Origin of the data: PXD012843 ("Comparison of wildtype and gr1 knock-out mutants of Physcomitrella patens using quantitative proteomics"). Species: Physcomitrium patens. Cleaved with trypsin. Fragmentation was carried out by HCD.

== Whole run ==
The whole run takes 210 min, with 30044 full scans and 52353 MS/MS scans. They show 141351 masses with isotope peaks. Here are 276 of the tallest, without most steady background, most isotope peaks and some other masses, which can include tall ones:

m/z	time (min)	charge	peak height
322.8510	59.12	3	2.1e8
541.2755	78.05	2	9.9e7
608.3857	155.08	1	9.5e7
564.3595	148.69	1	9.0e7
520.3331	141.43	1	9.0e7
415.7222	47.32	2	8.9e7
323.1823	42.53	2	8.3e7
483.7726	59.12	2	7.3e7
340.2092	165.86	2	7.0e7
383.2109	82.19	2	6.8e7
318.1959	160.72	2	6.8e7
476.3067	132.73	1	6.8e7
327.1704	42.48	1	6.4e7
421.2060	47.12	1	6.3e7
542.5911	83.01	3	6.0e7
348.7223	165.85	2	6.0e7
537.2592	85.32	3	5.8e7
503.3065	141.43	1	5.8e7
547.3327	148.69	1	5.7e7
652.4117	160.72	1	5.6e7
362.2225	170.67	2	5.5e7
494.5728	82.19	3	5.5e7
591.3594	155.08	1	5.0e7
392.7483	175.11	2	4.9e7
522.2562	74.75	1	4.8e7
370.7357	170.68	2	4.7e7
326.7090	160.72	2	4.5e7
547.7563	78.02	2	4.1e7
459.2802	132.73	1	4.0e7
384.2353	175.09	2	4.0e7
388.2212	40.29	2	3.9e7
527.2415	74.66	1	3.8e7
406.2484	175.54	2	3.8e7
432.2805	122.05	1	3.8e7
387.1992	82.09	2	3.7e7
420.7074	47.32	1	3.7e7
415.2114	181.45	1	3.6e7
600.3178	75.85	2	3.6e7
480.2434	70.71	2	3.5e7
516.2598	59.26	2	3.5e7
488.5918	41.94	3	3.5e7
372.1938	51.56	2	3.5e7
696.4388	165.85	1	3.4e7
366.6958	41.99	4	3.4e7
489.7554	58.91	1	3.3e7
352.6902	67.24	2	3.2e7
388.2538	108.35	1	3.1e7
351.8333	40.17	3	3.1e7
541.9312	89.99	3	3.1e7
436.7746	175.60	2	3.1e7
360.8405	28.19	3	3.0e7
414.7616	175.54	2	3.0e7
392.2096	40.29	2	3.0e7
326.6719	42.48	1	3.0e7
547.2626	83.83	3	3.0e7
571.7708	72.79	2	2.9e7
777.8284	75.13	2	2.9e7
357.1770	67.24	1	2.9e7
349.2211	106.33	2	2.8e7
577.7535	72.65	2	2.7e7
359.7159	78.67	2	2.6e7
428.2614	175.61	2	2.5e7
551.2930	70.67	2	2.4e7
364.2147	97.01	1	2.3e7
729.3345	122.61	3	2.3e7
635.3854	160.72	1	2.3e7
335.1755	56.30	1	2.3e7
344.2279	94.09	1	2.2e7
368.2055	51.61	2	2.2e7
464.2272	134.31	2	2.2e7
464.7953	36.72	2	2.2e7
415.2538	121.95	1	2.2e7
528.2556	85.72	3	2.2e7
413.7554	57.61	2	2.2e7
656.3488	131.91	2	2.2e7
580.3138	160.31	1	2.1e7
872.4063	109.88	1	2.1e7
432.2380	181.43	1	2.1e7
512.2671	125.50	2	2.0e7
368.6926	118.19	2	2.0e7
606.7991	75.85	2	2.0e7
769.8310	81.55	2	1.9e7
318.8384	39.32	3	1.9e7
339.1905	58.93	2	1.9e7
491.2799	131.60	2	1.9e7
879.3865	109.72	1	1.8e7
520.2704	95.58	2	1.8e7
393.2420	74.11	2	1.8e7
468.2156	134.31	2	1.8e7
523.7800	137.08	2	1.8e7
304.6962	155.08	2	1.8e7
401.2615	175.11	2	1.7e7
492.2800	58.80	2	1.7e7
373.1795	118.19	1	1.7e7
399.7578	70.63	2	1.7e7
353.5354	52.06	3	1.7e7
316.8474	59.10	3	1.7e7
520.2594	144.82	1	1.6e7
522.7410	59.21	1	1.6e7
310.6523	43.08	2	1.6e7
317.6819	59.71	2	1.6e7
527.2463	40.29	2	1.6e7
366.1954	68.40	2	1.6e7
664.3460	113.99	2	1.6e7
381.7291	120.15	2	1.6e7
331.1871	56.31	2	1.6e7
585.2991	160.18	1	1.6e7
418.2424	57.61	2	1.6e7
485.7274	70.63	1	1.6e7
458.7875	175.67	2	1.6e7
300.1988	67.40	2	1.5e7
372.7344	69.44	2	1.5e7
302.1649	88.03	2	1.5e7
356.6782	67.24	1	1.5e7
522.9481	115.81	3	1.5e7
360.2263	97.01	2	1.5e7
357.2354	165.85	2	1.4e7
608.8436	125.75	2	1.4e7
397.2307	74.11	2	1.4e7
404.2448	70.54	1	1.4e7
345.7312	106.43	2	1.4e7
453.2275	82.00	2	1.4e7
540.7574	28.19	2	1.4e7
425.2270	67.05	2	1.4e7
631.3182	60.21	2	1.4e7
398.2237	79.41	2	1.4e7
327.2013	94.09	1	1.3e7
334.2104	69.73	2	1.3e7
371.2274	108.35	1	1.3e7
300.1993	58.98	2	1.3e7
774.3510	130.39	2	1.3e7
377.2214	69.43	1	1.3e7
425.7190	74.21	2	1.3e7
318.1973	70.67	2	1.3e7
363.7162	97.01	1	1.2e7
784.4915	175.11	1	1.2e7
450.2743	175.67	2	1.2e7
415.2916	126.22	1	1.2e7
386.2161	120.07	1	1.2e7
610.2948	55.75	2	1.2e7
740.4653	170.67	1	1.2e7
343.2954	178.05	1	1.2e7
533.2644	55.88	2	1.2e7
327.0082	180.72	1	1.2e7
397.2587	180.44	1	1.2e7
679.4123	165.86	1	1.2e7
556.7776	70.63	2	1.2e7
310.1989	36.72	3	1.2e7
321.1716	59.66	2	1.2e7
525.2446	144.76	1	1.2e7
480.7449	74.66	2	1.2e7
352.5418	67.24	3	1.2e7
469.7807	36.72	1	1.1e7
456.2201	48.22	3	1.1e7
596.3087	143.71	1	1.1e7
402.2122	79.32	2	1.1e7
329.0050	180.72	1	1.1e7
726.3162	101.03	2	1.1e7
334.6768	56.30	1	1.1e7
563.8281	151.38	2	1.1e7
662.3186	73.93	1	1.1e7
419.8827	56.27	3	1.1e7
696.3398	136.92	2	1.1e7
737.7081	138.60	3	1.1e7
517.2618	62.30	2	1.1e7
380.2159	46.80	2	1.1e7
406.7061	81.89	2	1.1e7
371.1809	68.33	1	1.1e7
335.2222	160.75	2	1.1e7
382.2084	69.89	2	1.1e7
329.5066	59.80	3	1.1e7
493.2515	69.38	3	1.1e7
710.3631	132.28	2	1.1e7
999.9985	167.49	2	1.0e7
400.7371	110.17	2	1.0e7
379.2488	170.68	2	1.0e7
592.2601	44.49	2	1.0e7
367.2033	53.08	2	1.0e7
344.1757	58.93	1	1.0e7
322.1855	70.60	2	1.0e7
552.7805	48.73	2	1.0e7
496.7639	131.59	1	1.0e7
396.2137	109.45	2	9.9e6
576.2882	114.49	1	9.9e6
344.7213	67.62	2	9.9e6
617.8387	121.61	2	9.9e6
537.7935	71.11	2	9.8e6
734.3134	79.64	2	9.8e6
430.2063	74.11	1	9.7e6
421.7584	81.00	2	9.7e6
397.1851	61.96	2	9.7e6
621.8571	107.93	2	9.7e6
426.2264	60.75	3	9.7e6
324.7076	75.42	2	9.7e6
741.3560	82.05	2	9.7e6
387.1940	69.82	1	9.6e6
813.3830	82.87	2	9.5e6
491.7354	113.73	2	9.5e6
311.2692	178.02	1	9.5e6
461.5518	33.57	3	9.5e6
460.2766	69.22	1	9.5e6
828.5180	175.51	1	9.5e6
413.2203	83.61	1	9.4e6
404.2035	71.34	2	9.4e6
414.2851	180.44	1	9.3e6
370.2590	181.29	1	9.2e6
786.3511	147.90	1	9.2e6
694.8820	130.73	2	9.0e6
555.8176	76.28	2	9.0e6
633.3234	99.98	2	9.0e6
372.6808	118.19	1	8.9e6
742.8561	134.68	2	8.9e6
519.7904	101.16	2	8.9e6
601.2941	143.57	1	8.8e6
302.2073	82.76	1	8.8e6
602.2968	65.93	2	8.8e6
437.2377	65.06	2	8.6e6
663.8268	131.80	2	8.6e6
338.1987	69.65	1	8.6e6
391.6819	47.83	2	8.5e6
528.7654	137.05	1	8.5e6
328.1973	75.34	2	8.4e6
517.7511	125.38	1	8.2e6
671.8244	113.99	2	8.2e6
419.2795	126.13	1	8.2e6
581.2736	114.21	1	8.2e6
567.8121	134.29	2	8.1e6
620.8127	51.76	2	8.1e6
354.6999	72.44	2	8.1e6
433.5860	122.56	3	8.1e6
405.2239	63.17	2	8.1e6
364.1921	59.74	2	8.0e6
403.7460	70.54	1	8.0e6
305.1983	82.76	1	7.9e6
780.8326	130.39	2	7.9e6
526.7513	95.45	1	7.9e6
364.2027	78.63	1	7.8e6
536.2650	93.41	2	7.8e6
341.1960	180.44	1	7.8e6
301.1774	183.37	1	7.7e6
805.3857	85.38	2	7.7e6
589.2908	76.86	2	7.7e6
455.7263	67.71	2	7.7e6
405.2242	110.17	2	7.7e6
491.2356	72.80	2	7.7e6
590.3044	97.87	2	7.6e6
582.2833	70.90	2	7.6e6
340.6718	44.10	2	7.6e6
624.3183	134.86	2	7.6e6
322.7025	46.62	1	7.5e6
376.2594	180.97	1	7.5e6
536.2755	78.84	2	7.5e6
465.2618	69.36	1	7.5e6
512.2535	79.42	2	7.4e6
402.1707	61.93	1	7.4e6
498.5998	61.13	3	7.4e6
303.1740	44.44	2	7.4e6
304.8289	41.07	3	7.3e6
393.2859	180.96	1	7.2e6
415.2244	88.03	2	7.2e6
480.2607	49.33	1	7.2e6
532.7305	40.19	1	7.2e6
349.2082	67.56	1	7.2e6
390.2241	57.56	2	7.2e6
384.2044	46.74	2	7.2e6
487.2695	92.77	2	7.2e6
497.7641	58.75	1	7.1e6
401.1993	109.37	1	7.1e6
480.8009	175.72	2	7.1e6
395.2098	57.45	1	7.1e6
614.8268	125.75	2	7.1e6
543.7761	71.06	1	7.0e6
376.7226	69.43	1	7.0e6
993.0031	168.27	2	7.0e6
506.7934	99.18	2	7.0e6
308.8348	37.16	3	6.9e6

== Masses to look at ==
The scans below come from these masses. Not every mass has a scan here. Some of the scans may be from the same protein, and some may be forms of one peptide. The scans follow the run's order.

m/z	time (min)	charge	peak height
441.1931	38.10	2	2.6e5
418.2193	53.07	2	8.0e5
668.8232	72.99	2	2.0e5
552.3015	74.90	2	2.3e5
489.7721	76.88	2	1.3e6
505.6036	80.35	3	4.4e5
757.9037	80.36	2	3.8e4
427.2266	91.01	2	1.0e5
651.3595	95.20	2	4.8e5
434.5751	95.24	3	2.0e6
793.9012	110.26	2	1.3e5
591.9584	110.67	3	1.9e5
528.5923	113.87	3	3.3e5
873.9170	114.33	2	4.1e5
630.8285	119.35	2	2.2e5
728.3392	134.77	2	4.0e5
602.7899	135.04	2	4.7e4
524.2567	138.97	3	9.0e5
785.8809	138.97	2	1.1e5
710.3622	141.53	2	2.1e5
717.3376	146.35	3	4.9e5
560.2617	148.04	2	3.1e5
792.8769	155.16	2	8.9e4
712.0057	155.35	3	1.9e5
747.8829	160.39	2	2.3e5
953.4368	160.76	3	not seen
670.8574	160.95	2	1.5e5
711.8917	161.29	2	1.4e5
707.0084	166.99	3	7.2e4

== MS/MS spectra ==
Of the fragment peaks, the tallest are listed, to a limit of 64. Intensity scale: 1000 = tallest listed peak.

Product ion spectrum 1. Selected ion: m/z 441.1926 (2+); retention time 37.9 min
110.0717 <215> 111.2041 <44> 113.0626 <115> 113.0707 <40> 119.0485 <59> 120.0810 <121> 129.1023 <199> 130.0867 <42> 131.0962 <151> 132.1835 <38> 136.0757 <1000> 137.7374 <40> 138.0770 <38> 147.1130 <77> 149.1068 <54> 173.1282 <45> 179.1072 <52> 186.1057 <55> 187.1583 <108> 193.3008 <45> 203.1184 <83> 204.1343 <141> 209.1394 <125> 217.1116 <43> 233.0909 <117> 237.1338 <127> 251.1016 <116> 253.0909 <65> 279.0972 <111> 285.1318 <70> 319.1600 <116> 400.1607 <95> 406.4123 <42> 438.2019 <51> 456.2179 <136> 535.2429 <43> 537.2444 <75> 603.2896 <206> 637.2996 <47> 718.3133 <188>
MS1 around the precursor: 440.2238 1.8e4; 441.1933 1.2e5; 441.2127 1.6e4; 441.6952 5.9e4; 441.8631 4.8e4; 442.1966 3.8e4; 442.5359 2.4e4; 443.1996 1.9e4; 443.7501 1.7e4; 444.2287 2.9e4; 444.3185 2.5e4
Peak labels: 147.1130 (y1 +K), 204.1343 (y2 +G), 319.1600 (y3 +D), 456.2179 (y4 +H), 603.2896 (y5 +F), 718.3133 (y6 +D), 279.0972 (b2 +YD), 129.1023 (y1-18), 130.0867 (y1-17), 438.2019 (y4-18), 251.1016 (a2), 253.0909 (HD internal), 285.1318 (FH internal), 400.1607 (DFH internal), 110.0717 (imm H), 120.0810 (imm F), 136.0757 (imm Y)
Proposed peptides:
1. YDFHDGK (confident)
Protein: Carbonic anhydrase (LOC112284757, A0A2K1KBP3)

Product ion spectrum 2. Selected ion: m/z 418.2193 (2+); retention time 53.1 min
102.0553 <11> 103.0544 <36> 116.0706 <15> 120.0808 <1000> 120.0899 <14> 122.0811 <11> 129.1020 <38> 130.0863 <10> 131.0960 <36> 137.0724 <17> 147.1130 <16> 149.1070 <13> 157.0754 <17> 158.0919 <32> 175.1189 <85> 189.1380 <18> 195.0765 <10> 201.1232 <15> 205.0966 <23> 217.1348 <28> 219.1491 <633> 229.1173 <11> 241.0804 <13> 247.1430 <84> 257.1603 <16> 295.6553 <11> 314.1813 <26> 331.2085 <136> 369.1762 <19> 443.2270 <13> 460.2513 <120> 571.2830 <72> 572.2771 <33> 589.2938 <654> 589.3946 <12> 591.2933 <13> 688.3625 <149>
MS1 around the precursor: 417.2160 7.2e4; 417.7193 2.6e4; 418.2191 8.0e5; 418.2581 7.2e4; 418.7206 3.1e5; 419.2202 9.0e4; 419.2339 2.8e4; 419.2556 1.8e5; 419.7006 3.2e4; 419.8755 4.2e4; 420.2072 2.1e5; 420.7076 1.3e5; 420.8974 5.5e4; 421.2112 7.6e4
Peak labels: 175.1189 (y1 +R), 331.2085 (y3 +GV), 460.2513 (y4 +E), 589.2938 (y5 +E), 688.3625 (y6 +V), 247.1430 (b2 +FV), 158.0919 (y1-17), 257.1603 (y2-17), 314.1813 (y3-17), 443.2270 (y4-17), 571.2830 (y5-18), 219.1491 (a2), 201.1232 (VE-28 internal), 229.1173 (VE internal), 102.0553 (imm E), 120.0808 (imm F)
Proposed peptides:
1. FVEEGVR (confident)
Protein: Carbonic anhydrase (LOC112284757, A0A2K1KBP3)

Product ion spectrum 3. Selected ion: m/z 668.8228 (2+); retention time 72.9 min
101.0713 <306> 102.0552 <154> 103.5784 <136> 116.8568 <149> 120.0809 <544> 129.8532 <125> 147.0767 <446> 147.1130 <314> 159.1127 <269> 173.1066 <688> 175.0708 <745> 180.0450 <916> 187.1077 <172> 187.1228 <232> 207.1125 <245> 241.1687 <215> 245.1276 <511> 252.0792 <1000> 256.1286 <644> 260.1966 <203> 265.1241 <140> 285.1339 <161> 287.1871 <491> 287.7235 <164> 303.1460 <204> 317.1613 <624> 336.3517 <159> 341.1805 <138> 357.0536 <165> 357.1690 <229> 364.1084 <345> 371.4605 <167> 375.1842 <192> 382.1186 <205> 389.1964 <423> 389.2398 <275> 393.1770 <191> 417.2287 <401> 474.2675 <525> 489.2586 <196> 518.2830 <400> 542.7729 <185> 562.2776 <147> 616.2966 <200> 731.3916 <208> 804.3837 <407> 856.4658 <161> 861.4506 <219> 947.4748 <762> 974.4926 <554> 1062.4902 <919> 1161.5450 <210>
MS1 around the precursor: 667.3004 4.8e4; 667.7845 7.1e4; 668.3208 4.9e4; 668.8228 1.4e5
Peak labels: 147.1130 (y1 +K), 260.1966 (y2 +I), 389.2398 (y3 +E), 518.2830 (y4 +E), 731.3916 (y6 +NV), 947.4748 (y8 +SE), 1062.4902 (y9 +D), 1161.5450 (y10 +V), 175.0708 (b2 +SS), 616.2966 (y11-17(2+)), 256.1286 (b3-18), 147.0767 (a2), 102.0552 (imm E)
Proposed peptides:
1. SSVDSENVEEIK selected as M+1 (confident)
Protein: Uncharacterized protein (LOC112275610, A0A7I4FJL9)

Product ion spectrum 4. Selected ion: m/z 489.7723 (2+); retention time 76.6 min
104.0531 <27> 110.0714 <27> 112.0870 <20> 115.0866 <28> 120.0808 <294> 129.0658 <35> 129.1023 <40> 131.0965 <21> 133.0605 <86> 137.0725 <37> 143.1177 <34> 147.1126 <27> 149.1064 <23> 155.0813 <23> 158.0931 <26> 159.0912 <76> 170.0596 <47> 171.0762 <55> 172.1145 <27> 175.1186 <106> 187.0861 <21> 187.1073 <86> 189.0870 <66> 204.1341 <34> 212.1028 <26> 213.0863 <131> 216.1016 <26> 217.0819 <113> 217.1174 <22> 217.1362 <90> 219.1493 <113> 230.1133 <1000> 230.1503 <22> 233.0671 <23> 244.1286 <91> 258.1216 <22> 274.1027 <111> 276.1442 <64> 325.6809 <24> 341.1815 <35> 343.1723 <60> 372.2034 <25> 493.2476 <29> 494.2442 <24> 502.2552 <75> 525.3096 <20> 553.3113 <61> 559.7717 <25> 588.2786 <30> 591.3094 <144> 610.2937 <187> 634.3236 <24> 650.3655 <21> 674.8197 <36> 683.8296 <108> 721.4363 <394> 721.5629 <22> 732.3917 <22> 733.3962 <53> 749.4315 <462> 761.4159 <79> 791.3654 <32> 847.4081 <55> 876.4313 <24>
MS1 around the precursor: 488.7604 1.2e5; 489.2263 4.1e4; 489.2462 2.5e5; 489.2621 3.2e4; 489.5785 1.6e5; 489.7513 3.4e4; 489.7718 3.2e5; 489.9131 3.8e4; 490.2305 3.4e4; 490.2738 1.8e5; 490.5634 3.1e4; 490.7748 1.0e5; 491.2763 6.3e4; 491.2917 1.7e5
Peak labels: 133.0605 (y1 +N), 230.1133 (y2 +P), 343.1723 (b3 +EGR), 553.3113 (b5 +PI), 650.3655 (b6 +P), 325.6809 (b6(2+)), 749.4315 (b7 +V), 213.0863 (y2-17), 212.1028 (b4-17(2+)), 721.4363 (a7), 112.0870 (imm R-17)
Proposed peptides:
1. EGRPIPVPN (probable)
Protein: NAD-dependent epimerase/dehydratase domain-containing protein (LOC112275182, A9SEW4)

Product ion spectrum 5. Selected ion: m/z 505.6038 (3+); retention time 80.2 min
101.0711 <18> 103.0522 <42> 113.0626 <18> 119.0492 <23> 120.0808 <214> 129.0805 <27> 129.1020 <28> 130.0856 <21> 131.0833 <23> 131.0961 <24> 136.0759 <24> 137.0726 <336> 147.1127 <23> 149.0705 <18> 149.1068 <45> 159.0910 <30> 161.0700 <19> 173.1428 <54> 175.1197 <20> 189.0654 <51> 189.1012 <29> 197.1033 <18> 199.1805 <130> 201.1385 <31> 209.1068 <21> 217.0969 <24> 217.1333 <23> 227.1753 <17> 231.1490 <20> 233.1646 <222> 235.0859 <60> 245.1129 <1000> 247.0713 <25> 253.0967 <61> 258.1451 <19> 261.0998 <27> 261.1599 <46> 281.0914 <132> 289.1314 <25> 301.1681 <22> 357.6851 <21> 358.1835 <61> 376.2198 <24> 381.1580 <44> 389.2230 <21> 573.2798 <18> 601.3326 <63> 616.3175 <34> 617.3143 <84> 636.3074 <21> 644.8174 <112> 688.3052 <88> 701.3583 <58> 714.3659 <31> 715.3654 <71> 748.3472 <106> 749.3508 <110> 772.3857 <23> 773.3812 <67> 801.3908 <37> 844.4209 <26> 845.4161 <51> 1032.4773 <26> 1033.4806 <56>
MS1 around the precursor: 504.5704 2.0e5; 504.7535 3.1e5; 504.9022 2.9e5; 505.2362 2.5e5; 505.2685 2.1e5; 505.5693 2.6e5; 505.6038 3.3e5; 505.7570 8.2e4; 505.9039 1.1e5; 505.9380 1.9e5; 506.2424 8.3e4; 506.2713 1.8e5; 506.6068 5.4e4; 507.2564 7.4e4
Peak labels: 147.1127 (y1 +K), 376.2198 (y3 +TQ), 601.3326 (y5 +PQ), 301.1681 (y5(2+)), 644.8174 (y11(2+)), 701.3583 (y12(2+) +I), 227.1753 (b2 +LI), 129.1020 (y1-18), 130.0856 (y1-17), 258.1451 (y2-17), 636.3074 (y11-17(2+)), 199.1805 (a2), 101.0711 (imm Q), 120.0808 (imm F)
Proposed peptides:
1. LIGRPFDDPQTQK (confident)
Protein: Uncharacterized protein (LOC112275610, A0A7I4FJL9)

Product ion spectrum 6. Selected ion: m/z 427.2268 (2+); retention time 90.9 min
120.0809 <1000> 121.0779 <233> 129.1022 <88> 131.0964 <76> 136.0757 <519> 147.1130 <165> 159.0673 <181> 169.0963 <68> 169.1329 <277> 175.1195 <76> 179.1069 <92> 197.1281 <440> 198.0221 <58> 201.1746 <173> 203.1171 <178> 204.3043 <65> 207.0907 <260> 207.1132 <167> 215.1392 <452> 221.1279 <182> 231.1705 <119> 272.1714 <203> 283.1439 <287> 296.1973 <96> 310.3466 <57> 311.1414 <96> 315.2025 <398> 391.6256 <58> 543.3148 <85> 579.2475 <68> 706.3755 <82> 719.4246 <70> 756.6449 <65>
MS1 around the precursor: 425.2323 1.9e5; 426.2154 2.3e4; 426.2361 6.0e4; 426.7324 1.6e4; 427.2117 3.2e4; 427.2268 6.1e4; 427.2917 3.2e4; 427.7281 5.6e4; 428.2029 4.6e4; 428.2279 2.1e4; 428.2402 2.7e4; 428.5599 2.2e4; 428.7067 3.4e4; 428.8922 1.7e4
Peak labels: 147.1130 (y1 +K), 315.2025 (y3 +PA), 543.3148 (y5 +ID), 706.3755 (y6 +Y), 311.1414 (b2 +FY), 129.1022 (y1-18), 283.1439 (a2), 169.0963 (PA internal), 120.0809 (imm F), 136.0757 (imm Y)
Proposed peptides:
1. FYIDPAK (probable)
Protein: H/ACA ribonucleoprotein complex subunit (LOC112282177, A0A2K1KLD0)

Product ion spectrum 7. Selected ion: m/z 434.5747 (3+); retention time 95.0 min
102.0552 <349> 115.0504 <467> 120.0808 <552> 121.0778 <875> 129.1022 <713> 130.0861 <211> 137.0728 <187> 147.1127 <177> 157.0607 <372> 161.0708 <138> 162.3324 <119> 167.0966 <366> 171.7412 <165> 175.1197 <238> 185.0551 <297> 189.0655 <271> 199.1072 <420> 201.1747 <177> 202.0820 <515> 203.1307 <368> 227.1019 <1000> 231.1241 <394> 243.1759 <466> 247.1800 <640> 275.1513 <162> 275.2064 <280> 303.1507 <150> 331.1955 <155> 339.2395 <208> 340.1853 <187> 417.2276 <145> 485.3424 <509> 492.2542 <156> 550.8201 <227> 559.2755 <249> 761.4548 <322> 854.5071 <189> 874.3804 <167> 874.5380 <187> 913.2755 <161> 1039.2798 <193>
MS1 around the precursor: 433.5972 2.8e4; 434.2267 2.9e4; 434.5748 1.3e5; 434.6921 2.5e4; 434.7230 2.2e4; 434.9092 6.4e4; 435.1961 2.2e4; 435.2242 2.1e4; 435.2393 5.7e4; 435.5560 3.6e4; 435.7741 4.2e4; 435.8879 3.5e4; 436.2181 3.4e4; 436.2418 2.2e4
Peak labels: 147.1127 (y1 +K), 275.2064 (y2 +K), 485.3424 (y4 +PL), 243.1759 (y4(2+)), 761.4548 (y6 +FE), 874.5380 (y7 +I), 550.8201 (y9(2+) +PE), 202.0820 (b2 +SN), 129.1022 (y1-18), 130.0861 (y1-17), 185.0551 (b2-17), 339.2395 (PLK internal), 340.1853 (PEI internal), 102.0552 (imm E), 120.0808 (imm F)
Proposed peptides:
1. SNPEIFEPLKK (confident)
Protein: Carbonic anhydrase (LOC112284757, A0A2K1KBP3)

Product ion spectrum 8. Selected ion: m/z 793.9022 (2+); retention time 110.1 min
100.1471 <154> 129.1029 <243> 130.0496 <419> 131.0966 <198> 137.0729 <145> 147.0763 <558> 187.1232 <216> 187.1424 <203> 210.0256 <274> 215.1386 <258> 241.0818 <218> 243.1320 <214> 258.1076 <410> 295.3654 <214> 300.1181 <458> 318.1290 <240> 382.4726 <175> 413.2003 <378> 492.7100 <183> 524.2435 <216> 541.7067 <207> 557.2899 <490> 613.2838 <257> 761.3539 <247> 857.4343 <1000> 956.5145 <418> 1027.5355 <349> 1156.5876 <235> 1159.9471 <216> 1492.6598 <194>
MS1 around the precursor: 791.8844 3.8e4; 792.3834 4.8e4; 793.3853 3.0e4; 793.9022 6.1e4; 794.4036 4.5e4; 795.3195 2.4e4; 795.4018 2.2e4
Peak labels: 147.0763 (y1 +Q), 557.2899 (y5), 857.4343 (y8 +GDK), 956.5145 (y9 +V), 1027.5355 (y10 +A), 1156.5876 (y11 +E), 318.1290 (b3 +EST), 130.0496 (y1-17), 258.1076 (y2-18), 300.1181 (b3-18), 413.2003 (b4-18), 613.2838 (b6-18), 187.1424 (TL-28 internal), 215.1386 (TL internal), 243.1320 (LE internal)
Proposed peptides:
1. ESTLEAVGDKPLAEQ (confident)
Protein: Carbonic anhydrase (LOC112284757, A0A2K1KBP3)

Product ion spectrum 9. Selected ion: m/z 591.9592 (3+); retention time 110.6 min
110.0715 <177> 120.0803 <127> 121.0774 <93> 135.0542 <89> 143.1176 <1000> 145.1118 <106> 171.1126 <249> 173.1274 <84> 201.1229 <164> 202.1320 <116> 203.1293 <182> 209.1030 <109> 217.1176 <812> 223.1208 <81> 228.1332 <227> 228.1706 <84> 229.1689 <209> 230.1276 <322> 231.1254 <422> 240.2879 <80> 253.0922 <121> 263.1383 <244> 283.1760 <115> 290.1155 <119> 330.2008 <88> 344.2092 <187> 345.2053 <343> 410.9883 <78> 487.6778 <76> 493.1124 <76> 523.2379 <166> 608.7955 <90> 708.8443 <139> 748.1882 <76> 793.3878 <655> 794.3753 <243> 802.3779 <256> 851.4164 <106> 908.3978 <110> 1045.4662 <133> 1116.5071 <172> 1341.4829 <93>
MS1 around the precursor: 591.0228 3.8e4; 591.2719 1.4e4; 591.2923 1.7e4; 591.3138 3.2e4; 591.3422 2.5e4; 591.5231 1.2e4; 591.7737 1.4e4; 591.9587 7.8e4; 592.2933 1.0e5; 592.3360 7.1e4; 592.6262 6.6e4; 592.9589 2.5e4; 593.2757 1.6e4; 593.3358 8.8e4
Peak labels: 793.3878 (y7), 908.3978 (y8 +D), 1045.4662 (y9 +H), 523.2379 (y9(2+)), 1116.5071 (y10 +A), 802.3779 (y15(2+)), 171.1126 (b2 +GL), 228.1332 (b3 +G), 143.1176 (a2), 290.1155 (GMT internal), 110.0715 (imm H)
Proposed peptides:
1. GLGMTVVAHDPYASAER (probable)
Protein: D-3-phosphoglycerate dehydrogenase (LOC112288750, A0A2K1JUU3)

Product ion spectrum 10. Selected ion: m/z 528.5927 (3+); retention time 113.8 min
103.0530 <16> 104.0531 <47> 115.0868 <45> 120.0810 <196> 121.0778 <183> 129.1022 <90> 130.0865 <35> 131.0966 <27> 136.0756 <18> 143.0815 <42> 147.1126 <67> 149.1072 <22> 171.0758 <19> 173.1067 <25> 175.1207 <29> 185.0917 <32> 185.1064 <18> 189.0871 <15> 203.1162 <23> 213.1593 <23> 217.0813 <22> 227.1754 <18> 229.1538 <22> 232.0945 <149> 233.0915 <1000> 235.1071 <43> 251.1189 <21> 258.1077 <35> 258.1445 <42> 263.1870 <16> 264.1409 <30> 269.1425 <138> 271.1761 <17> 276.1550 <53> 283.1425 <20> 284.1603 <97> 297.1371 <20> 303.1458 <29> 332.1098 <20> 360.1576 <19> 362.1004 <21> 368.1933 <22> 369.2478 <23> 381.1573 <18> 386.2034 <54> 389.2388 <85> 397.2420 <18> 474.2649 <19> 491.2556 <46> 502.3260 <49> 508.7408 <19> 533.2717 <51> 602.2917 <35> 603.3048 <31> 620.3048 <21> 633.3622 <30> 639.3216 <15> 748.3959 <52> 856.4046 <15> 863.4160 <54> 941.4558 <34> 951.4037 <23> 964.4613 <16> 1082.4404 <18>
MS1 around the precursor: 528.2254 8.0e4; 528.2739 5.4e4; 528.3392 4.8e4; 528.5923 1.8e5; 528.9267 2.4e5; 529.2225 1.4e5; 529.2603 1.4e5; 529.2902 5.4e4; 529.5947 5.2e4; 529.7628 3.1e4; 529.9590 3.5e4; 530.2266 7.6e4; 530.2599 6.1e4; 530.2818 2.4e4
Peak labels: 147.1126 (y1 +K), 276.1550 (y2 +E), 389.2388 (y3 +L), 502.3260 (y4 +I), 633.3622 (y5 +M), 748.3959 (y6 +D), 863.4160 (y7 +D), 964.4613 (y8 +T), 271.1761 (b3 +KAA), 386.2034 (b4 +D), 533.2717 (b5 +F), 620.3048 (b6 +S), 951.4037 (b9 +TDD), 1082.4404 (b10 +M), 129.1022 (y1-18), 130.0865 (y1-17), 258.1445 (y2-18), 368.1933 (b4-18), 185.0917 (b4-17(2+)), 602.2917 (b6-18), 258.1077 (AAD internal), 332.1098 (TDD internal), 360.1576 (DMI internal), 362.1004 (DDM internal), 104.0531 (imm M), 120.0810 (imm F)
Proposed peptides:
1. KAADFSTDDMILEK (confident)
Protein: NAD-dependent epimerase/dehydratase domain-containing protein (LOC112275182, A9SEW4)

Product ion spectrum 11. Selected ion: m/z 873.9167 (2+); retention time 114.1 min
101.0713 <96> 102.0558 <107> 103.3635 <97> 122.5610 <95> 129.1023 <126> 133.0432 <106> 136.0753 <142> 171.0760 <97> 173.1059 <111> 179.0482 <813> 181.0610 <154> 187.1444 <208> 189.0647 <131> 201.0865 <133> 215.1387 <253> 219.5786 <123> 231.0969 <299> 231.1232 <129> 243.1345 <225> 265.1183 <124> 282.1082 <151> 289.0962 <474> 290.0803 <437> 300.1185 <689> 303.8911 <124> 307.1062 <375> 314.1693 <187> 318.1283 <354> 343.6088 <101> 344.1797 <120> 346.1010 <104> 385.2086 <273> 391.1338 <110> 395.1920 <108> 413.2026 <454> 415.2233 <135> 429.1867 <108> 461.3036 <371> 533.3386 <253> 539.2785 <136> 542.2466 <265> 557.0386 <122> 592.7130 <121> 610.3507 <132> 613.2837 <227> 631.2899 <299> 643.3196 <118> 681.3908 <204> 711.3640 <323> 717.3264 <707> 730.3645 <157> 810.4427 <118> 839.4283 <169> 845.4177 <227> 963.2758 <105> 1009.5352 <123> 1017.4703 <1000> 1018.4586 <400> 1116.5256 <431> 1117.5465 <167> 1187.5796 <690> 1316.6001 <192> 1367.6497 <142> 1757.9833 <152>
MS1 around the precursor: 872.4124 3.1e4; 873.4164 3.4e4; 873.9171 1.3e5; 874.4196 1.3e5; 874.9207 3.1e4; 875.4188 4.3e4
Compared with scan 8, this peptide measures about 160.03 Da heavier. Recurring here: that scan's b3. Moved by the same mass: that scan's y1 to 307.1062 (y2 here), y5 to 717.3264 (y6 here), y8 to 1017.4703 (y9 here), y9 to 1116.5256 (y10 here), y10 to 1187.5796 (y11 here).
Peak labels: 179.0482 (y1 +C(cam)), 307.1062 (y2 +Q), 717.3264 (y6), 845.4177 (y7 +K), 1017.4703 (y9 +GD), 1116.5256 (y10 +V), 1187.5796 (y11 +A), 1316.6001 (y12 +E), 318.1283 (b3 +EST), 631.2899 (b6 +LEA), 730.3645 (b7 +V), 289.0962 (y2-18), 290.0803 (y2-17), 300.1185 (b3-18), 413.2026 (b4-18), 542.2466 (b5-18), 613.2837 (b6-18), 102.0558 (a1), 187.1444 (TL-28 internal), 201.0865 (EA internal), 215.1387 (TL internal), 243.1345 (LE internal), 314.1693 (LEA internal), 344.1797 (TLE internal), 539.2785 (PLAEQ internal), 101.0713 (imm Q), 133.0432 (imm C(cam))
Proposed peptides:
1. ESTLEAVGDKPLAEQC(cam) (confident)
Protein: Carbonic anhydrase (LOC112284757, A0A2K1KBP3)

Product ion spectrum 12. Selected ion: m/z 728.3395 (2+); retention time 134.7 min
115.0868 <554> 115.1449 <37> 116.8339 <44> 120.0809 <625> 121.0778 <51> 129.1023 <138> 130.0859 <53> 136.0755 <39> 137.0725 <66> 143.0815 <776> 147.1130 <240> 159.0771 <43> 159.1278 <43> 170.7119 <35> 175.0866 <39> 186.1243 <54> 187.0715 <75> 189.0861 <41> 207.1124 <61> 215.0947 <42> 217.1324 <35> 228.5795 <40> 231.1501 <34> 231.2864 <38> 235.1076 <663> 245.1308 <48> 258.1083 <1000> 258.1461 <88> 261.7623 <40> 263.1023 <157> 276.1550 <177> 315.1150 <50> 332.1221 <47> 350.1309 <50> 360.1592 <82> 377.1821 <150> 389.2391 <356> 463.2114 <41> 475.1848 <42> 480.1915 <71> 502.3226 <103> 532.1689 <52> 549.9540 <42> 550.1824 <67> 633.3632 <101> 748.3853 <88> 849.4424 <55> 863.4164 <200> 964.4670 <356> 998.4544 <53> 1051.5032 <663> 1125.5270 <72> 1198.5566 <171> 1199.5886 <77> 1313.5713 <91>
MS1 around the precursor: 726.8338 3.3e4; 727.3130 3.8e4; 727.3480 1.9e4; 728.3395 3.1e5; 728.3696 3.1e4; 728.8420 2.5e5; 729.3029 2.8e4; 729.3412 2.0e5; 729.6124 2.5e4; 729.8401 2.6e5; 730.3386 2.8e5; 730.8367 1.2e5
Compared with scan 10, this peptide measures about 128.09 Da lighter. Recurring here: scan 10's y1, y2, y3, y4, y5, y6, y7 and y8. Moved by the same mass: that scan's b3 to 143.0815 (b2 here), b4 to 258.1083 (b3 here).
Peak labels: 147.1130 (y1 +K), 276.1550 (y2 +E), 389.2391 (y3 +L), 502.3226 (y4 +I), 633.3632 (y5 +M), 748.3853 (y6 +D), 863.4164 (y7 +D), 964.4670 (y8 +T), 1051.5032 (y9 +S), 1198.5566 (y10 +F), 143.0815 (b2 +AA), 258.1083 (b3 +D), 129.1023 (y1-18), 130.0859 (y1-17), 258.1461 (y2-18), 115.0868 (a2), 159.0771 (AD-28 internal), 187.0715 (AD internal), 189.0861 (ST internal), 207.1124 (FS-28 internal), 235.1076 (FS internal), 245.1308 (MI internal), 263.1023 (DF internal), 360.1592 (DMI internal), 475.1848 (DDMI internal), 120.0809 (imm F)
Proposed peptides:
1. AADFSTDDMILEK (confident)
Protein: NAD-dependent epimerase/dehydratase domain-containing protein (LOC112275182, A9SEW4)

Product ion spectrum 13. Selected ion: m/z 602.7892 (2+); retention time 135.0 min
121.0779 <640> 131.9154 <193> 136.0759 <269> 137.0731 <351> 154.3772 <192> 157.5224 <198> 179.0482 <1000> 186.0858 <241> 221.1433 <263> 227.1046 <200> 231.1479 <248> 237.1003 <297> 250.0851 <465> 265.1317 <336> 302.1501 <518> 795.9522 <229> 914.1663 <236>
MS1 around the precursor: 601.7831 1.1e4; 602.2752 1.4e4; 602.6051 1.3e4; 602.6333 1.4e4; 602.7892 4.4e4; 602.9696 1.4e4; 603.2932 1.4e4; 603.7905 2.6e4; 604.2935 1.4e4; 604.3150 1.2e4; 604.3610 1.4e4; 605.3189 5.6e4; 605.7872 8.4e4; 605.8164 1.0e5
Peak labels: 179.0482 (y1 +C(cam)), 250.0851 (y2 +A), 186.0858 (b2 +GQ)
Proposed peptides:
1. GQAPEVM(ox)IIAC(cam) (likely)
Protein: Carbonic anhydrase (LOC112284757, A0A2K1KBP3), if the peptide is right

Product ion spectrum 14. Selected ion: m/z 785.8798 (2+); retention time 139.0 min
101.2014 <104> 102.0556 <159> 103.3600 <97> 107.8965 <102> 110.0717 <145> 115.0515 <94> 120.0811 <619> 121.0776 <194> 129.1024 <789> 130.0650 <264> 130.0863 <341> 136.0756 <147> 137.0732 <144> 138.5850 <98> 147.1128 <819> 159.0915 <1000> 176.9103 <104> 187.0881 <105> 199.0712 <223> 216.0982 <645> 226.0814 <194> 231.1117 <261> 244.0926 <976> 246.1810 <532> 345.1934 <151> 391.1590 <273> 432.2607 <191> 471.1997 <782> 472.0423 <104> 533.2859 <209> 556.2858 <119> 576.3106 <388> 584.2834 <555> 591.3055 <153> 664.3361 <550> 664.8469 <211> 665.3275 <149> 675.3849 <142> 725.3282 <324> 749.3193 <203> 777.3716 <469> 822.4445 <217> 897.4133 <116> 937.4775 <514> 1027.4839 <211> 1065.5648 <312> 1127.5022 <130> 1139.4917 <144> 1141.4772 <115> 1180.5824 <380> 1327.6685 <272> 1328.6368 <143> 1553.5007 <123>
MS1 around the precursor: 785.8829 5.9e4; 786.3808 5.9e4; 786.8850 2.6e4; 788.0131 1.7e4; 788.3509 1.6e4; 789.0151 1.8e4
Peak labels: 147.1128 (y1 +K), 246.1810 (y2 +V), 432.2607 (y3 +W), 576.3106 (y5 +GS), 675.3849 (y6 +V), 822.4445 (y7 +F), 937.4775 (y8 +D), 1065.5648 (y9 +K), 533.2859 (y9(2+)), 1180.5824 (y10 +D), 1327.6685 (y11 +F), 664.3361 (y11(2+)), 244.0926 (b2 +NE), 391.1590 (b3 +F), 749.3193 (b6 +DKD), 1139.4917 (b10), 129.1024 (y1-18), 130.0863 (y1-17), 226.0814 (b2-18), 216.0982 (a2), 777.3716 (parent-17(2+)), 102.0556 (imm E), 120.0811 (imm F), 159.0915 (imm W)
Proposed peptides:
1. NEFDKDFVGSWVK (confident)
Protein: Carbonic anhydrase (LOC112284757, A0A2K1KBP3)

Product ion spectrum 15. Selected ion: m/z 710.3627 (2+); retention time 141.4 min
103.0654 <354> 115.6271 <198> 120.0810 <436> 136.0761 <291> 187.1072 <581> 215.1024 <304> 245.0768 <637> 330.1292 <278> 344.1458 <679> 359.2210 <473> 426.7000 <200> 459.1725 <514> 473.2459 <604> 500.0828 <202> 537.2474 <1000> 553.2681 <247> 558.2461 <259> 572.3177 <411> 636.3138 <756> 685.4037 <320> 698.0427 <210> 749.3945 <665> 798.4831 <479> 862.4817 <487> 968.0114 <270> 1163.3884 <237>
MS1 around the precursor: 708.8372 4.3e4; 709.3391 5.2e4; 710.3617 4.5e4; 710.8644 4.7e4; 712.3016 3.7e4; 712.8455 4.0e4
Peak labels: 537.2474 (y5), 636.3138 (y6 +V), 749.3945 (y7 +L), 862.4817 (y8 +L), 215.1024 (b2 +DV), 330.1292 (b3 +D), 459.1725 (b4 +E), 558.2461 (b5 +V), 473.2459 (y5-64), 572.3177 (y6-64), 685.4037 (y7-64), 798.4831 (y8-64), 187.1072 (a2), 245.0768 (DE internal), 344.1458 (VDE internal)
Proposed peptides:
1. DVDEVLLVGGM(ox)TR (confident)
Protein: Uncharacterized protein (LOC112275610, A0A7I4FJL9)

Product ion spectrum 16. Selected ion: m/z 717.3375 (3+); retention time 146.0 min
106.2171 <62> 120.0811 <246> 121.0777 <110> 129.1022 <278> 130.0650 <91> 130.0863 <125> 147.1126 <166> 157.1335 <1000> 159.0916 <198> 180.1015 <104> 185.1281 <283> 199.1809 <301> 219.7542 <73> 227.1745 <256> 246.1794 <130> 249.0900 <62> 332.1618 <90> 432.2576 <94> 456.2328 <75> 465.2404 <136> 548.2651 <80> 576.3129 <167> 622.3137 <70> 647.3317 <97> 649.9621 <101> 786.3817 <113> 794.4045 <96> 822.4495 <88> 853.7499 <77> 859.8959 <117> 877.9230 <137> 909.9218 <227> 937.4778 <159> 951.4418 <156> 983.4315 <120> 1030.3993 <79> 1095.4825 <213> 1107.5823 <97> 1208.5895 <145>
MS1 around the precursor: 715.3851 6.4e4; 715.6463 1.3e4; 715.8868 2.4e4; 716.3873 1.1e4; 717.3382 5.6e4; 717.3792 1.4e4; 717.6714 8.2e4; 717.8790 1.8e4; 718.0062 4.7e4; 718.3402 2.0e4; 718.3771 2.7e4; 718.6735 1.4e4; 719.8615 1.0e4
Relative to scan 14, this peptide measures about 579.25 Da heavier. Recurring here: scan 14's y1, y2, y3, y5, y7 and y8.
Peak labels: 147.1126 (y1 +K), 246.1794 (y2 +V), 432.2576 (y3 +W), 576.3129 (y5 +GS), 822.4495 (y7 +FV), 937.4778 (y8 +D), 909.9218 (y15(2+)), 983.4315 (y16(2+) +M(ox)), 185.1281 (b2 +AL), 332.1618 (b3 +M(ox)), 129.1022 (y1-18), 130.0863 (y1-17), 877.9230 (y15-64(2+)), 951.4418 (y16-64(2+)), 157.1335 (a2), 249.0900 (M(ox)T internal), 120.0811 (imm F), 159.0916 (imm W)
Proposed peptides:
1. ALM(ox)TM(ox)NEFDKDFVGSWVK (probable)
Protein: Carbonic anhydrase (LOC112284757, A0A2K1KBP3)

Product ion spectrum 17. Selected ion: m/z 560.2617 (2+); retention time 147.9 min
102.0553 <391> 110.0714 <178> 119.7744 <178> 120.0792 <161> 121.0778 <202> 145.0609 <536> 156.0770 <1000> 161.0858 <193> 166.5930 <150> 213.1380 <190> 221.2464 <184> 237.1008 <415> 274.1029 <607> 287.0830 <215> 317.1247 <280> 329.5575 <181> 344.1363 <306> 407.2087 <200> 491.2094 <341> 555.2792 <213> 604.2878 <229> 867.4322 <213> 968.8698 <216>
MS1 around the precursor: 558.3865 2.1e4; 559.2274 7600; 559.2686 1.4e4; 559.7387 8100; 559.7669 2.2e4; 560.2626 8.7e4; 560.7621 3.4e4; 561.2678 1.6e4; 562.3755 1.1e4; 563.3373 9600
Peak labels: 156.0770 (y1 +H), 344.1363 (y3 +GM), 491.2094 (y4 +F), 604.2878 (y5 +I), 145.0609 (b2 +SG), 274.1029 (b3 +E), 102.0553 (imm E), 110.0714 (imm H), 120.0792 (imm F)
Proposed peptides:
1. SGELEIFGMH (confident)
Protein: Carbonic anhydrase (LOC112284757, A0A2K1KBP3)

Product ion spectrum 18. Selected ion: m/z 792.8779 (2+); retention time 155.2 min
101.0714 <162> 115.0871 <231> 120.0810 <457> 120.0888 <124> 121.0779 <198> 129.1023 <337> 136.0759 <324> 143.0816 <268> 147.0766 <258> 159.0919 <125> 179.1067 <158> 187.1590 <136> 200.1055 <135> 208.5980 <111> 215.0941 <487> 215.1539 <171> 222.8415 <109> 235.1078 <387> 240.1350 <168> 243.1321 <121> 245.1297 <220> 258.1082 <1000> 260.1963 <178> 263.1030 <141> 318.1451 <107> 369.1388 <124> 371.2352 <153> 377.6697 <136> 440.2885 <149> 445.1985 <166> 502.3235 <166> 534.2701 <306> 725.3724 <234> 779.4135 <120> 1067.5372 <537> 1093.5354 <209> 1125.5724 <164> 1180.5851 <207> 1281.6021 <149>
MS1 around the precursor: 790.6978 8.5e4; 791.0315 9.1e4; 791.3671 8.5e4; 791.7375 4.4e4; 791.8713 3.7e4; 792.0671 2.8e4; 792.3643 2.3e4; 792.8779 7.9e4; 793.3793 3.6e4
Compared with scan 12, the neutral mass is about 129.08 Da heavier. The peaks in common include scan 12's b2 and b3. Moved by the same mass: that scan's y8 to 1093.5354 (y9 here), y9 to 1180.5851 (y10 here).
Peak labels: 260.1963 (y2 +KL), 502.3235 (y4 +LE), 1093.5354 (y9), 1180.5851 (y10 +S), 143.0816 (b2 +AA), 258.1082 (b3 +D), 115.0871 (a2), 120.0810 (imm F)
Proposed peptides:
1. AADFSTDDM(ox)ILEKL (probable)
Protein: NAD-dependent epimerase/dehydratase domain-containing protein (LOC112275182, A9SEW4)

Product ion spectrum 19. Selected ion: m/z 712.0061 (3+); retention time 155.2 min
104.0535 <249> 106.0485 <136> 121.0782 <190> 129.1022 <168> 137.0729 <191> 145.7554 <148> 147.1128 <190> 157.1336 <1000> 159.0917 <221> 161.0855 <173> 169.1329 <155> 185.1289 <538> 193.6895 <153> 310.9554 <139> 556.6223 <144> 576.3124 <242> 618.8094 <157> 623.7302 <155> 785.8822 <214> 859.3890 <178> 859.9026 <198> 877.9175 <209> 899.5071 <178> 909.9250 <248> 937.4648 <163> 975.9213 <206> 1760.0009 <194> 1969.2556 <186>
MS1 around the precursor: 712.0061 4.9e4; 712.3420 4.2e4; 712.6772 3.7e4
Compared with scan 16, the neutral mass is about 15.99 Da lighter. Recurring here: scan 16's b2, y1, y5, y8 and y15(2+).
Peak labels: 147.1128 (y1 +K), 576.3124 (y5), 937.4648 (y8 +DFV), 785.8822 (y13(2+)), 859.3890 (y14(2+) +M(ox)), 909.9250 (y15(2+) +T), 185.1289 (b2 +AL), 129.1022 (y1-18), 877.9175 (y15-64(2+)), 157.1336 (a2), 104.0535 (imm M), 159.0917 (imm W)
Proposed peptides:
1. ALMTM(ox)NEFDKDFVGSWVK (probable)
Protein: Carbonic anhydrase (LOC112284757, A0A2K1KBP3)

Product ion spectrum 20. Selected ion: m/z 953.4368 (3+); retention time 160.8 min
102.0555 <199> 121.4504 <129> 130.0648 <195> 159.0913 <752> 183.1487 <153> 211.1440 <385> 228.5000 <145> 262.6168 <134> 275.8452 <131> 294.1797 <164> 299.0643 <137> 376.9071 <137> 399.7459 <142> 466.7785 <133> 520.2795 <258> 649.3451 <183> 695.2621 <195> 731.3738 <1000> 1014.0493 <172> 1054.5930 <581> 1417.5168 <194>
Peak labels: 294.1797 (y2 +FK), 520.2795 (y4 +PE), 731.3738 (y6 +PN), 1054.5930 (y9 +PLI), 1417.5168 (b12), 183.1487 (PL-28 internal), 211.1440 (PL internal), 102.0555 (imm E), 159.0913 (imm W)
Proposed peptides:
1. KPEEWDDESDGEWEAPLIPNPEFK selected as M+1 (possible)
Protein: Calreticulin (LOC112294652, A9SCB3), if the peptide is right

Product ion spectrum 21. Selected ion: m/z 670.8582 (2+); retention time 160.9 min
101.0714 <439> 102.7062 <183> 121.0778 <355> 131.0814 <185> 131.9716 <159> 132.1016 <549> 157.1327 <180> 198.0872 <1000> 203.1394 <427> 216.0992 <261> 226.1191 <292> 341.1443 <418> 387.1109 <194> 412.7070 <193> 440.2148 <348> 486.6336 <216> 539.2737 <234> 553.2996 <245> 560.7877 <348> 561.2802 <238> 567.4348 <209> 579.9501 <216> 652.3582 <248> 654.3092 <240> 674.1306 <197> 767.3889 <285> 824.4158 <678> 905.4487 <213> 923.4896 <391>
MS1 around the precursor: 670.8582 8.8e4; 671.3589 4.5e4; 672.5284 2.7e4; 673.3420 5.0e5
Peak labels: 132.1016 (y1 +L), 203.1394 (y2 +A), 553.2996 (b5), 652.3582 (b6 +V), 767.3889 (b7 +D), 824.4158 (b8 +G), 923.4896 (b9 +V), 341.1443 (PQD internal), 440.2148 (PQDV internal), 654.3092 (PQDVVD internal), 101.0714 (imm Q)
Proposed peptides:
1. LPQDVVDGVQSAL (confident)
Protein: Uncharacterized protein (LOC112275610, A0A7I4FJL9)

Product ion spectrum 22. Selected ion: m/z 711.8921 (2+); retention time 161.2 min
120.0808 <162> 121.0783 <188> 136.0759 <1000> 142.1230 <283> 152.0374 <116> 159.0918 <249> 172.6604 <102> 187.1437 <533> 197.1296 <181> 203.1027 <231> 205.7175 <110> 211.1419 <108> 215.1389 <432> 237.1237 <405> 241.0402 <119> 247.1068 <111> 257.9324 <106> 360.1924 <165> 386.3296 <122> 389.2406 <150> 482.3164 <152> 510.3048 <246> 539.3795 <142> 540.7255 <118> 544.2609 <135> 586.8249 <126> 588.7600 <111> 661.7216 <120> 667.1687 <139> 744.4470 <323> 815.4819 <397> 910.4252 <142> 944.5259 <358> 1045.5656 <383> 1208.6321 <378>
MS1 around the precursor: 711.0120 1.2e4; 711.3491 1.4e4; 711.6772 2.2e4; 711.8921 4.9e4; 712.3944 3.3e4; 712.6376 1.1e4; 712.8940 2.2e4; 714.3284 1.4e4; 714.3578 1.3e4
Peak labels: 389.2406 (y3 +LEK), 744.4470 (y6 +IEI), 815.4819 (y7 +A), 944.5259 (y8 +E), 1045.5656 (y9 +T), 1208.6321 (y10 +Y), 215.1389 (b2 +IT), 197.1296 (b2-18), 360.1924 (b3-18), 187.1437 (a2), 136.0759 (imm Y)
Proposed peptides:
1. ITYTEAIEILEK (confident)
Protein: asparagine--tRNA ligase (LOC112289564, A0A2K1JPT8)

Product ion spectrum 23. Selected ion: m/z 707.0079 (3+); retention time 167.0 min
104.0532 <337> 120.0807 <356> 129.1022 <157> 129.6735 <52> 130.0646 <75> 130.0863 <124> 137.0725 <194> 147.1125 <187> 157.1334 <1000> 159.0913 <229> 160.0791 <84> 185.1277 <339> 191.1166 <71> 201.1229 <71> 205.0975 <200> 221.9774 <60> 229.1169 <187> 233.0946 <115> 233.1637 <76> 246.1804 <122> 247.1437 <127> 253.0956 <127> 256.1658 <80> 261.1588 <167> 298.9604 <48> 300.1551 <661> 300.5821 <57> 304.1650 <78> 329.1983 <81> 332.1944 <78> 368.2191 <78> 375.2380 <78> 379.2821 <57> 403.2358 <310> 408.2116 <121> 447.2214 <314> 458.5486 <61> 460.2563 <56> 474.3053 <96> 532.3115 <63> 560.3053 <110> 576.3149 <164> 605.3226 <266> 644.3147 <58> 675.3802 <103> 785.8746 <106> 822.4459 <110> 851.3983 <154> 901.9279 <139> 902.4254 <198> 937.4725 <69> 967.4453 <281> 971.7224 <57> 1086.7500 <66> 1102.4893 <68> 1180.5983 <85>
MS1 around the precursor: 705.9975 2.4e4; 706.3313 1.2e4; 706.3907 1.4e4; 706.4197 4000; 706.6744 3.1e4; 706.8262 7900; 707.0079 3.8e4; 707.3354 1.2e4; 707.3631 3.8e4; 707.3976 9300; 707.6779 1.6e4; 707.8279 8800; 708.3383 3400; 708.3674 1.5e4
Peak labels: 147.1125 (y1 +K), 246.1804 (y2 +V), 576.3149 (y5 +GSW), 675.3802 (y6 +V), 822.4459 (y7 +F), 937.4725 (y8 +D), 1180.5983 (y10 +DK), 785.8746 (y13(2+) +NEF), 851.3983 (y14(2+) +M), 901.9279 (y15(2+) +T), 967.4453 (y16(2+) +M), 185.1277 (b2 +AL), 129.1022 (y1-18), 130.0863 (y1-17), 157.1334 (a2), 233.0946 (MT internal), 247.1437 (FV internal), 304.1650 (FVG internal), 104.0532 (imm M), 120.0807 (imm F), 159.0913 (imm W), 902.4254 (y15(2+) M+1)
Proposed peptides:
1. ALMTMNEFDKDFVGSWVK selected as M+1 (confident)
Protein: Carbonic anhydrase (LOC112284757, A0A2K1KBP3)

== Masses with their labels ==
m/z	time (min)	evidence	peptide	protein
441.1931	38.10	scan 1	YDFHDGK	Carbonic anhydrase (A0A2K1KBP3)
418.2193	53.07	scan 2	FVEEGVR	Carbonic anhydrase (A0A2K1KBP3)
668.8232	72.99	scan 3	SSVDSENVEEIK selected as M+1	Uncharacterized protein (A0A7I4FJL9)
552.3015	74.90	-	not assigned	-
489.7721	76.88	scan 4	EGRPIPVPN	NAD-dependent epimerase/dehydratase domain-containing protein (A9SEW4)
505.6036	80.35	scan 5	LIGRPFDDPQTQK	Uncharacterized protein (A0A7I4FJL9)
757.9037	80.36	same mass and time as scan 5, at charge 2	LIGRPFDDPQTQK	Uncharacterized protein (A0A7I4FJL9)
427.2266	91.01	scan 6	FYIDPAK	H/ACA ribonucleoprotein complex subunit (A0A2K1KLD0)
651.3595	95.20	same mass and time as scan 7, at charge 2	SNPEIFEPLKK	Carbonic anhydrase (A0A2K1KBP3)
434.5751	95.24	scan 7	SNPEIFEPLKK	Carbonic anhydrase (A0A2K1KBP3)
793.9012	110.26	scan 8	ESTLEAVGDKPLAEQ	Carbonic anhydrase (A0A2K1KBP3)
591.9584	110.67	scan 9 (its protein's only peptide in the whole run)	GLGMTVVAHDPYASAER	D-3-phosphoglycerate dehydrogenase (A0A2K1JUU3) (rests on one peptide)
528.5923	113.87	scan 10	KAADFSTDDMILEK	NAD-dependent epimerase/dehydratase domain-containing protein (A9SEW4)
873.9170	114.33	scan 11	ESTLEAVGDKPLAEQC(cam)	Carbonic anhydrase (A0A2K1KBP3)
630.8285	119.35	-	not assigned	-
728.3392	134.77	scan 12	AADFSTDDMILEK	NAD-dependent epimerase/dehydratase domain-containing protein (A9SEW4)
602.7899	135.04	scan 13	GQAPEVM(ox)IIAC(cam) (uncertain)	Carbonic anhydrase (A0A2K1KBP3), if the peptide is right
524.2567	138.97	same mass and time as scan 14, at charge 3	NEFDKDFVGSWVK	Carbonic anhydrase (A0A2K1KBP3)
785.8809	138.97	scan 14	NEFDKDFVGSWVK	Carbonic anhydrase (A0A2K1KBP3)
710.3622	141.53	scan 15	DVDEVLLVGGM(ox)TR	Uncharacterized protein (A0A7I4FJL9)
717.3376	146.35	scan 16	ALM(ox)TM(ox)NEFDKDFVGSWVK	Carbonic anhydrase (A0A2K1KBP3)
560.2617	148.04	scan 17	SGELEIFGMH	Carbonic anhydrase (A0A2K1KBP3)
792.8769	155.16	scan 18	AADFSTDDM(ox)ILEKL	NAD-dependent epimerase/dehydratase domain-containing protein (A9SEW4)
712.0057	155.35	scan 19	ALMTM(ox)NEFDKDFVGSWVK	Carbonic anhydrase (A0A2K1KBP3)
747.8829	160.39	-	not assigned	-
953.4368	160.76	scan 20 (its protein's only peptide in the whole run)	KPEEWDDESDGEWEAPLIPNPEFK selected as M+1 (uncertain)	Calreticulin (A9SCB3), if the peptide is right (rests on one peptide)
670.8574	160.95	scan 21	LPQDVVDGVQSAL	Uncharacterized protein (A0A7I4FJL9)
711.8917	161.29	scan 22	ITYTEAIEILEK	asparagine--tRNA ligase (A0A2K1JPT8)
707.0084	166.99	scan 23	ALMTMNEFDKDFVGSWVK selected as M+1	Carbonic anhydrase (A0A2K1KBP3)

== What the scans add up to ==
- Scans 1, 2, 7, 8, 11, 14, 16, 17, 19 and 23: 8 peptides of Carbonic anhydrase (LOC112284757, A0A2K1KBP3). These scans cover residues 111-121, 203-220, 227-242 and 262-285 of its 304 residues. Scan 13 may belong here too.
- Scans 3, 5, 15 and 21: 4 peptides of Uncharacterized protein (LOC112275610, A0A7I4FJL9). These scans cover residues 125-137, 380-392, 604-616 and 621-632 of its 791 residues.
- Scans 4, 10, 12 and 18: 4 peptides of NAD-dependent epimerase/dehydratase domain-containing protein (LOC112275182, A9SEW4). These scans cover residues 269-277 and 398-412 of its 420 residues.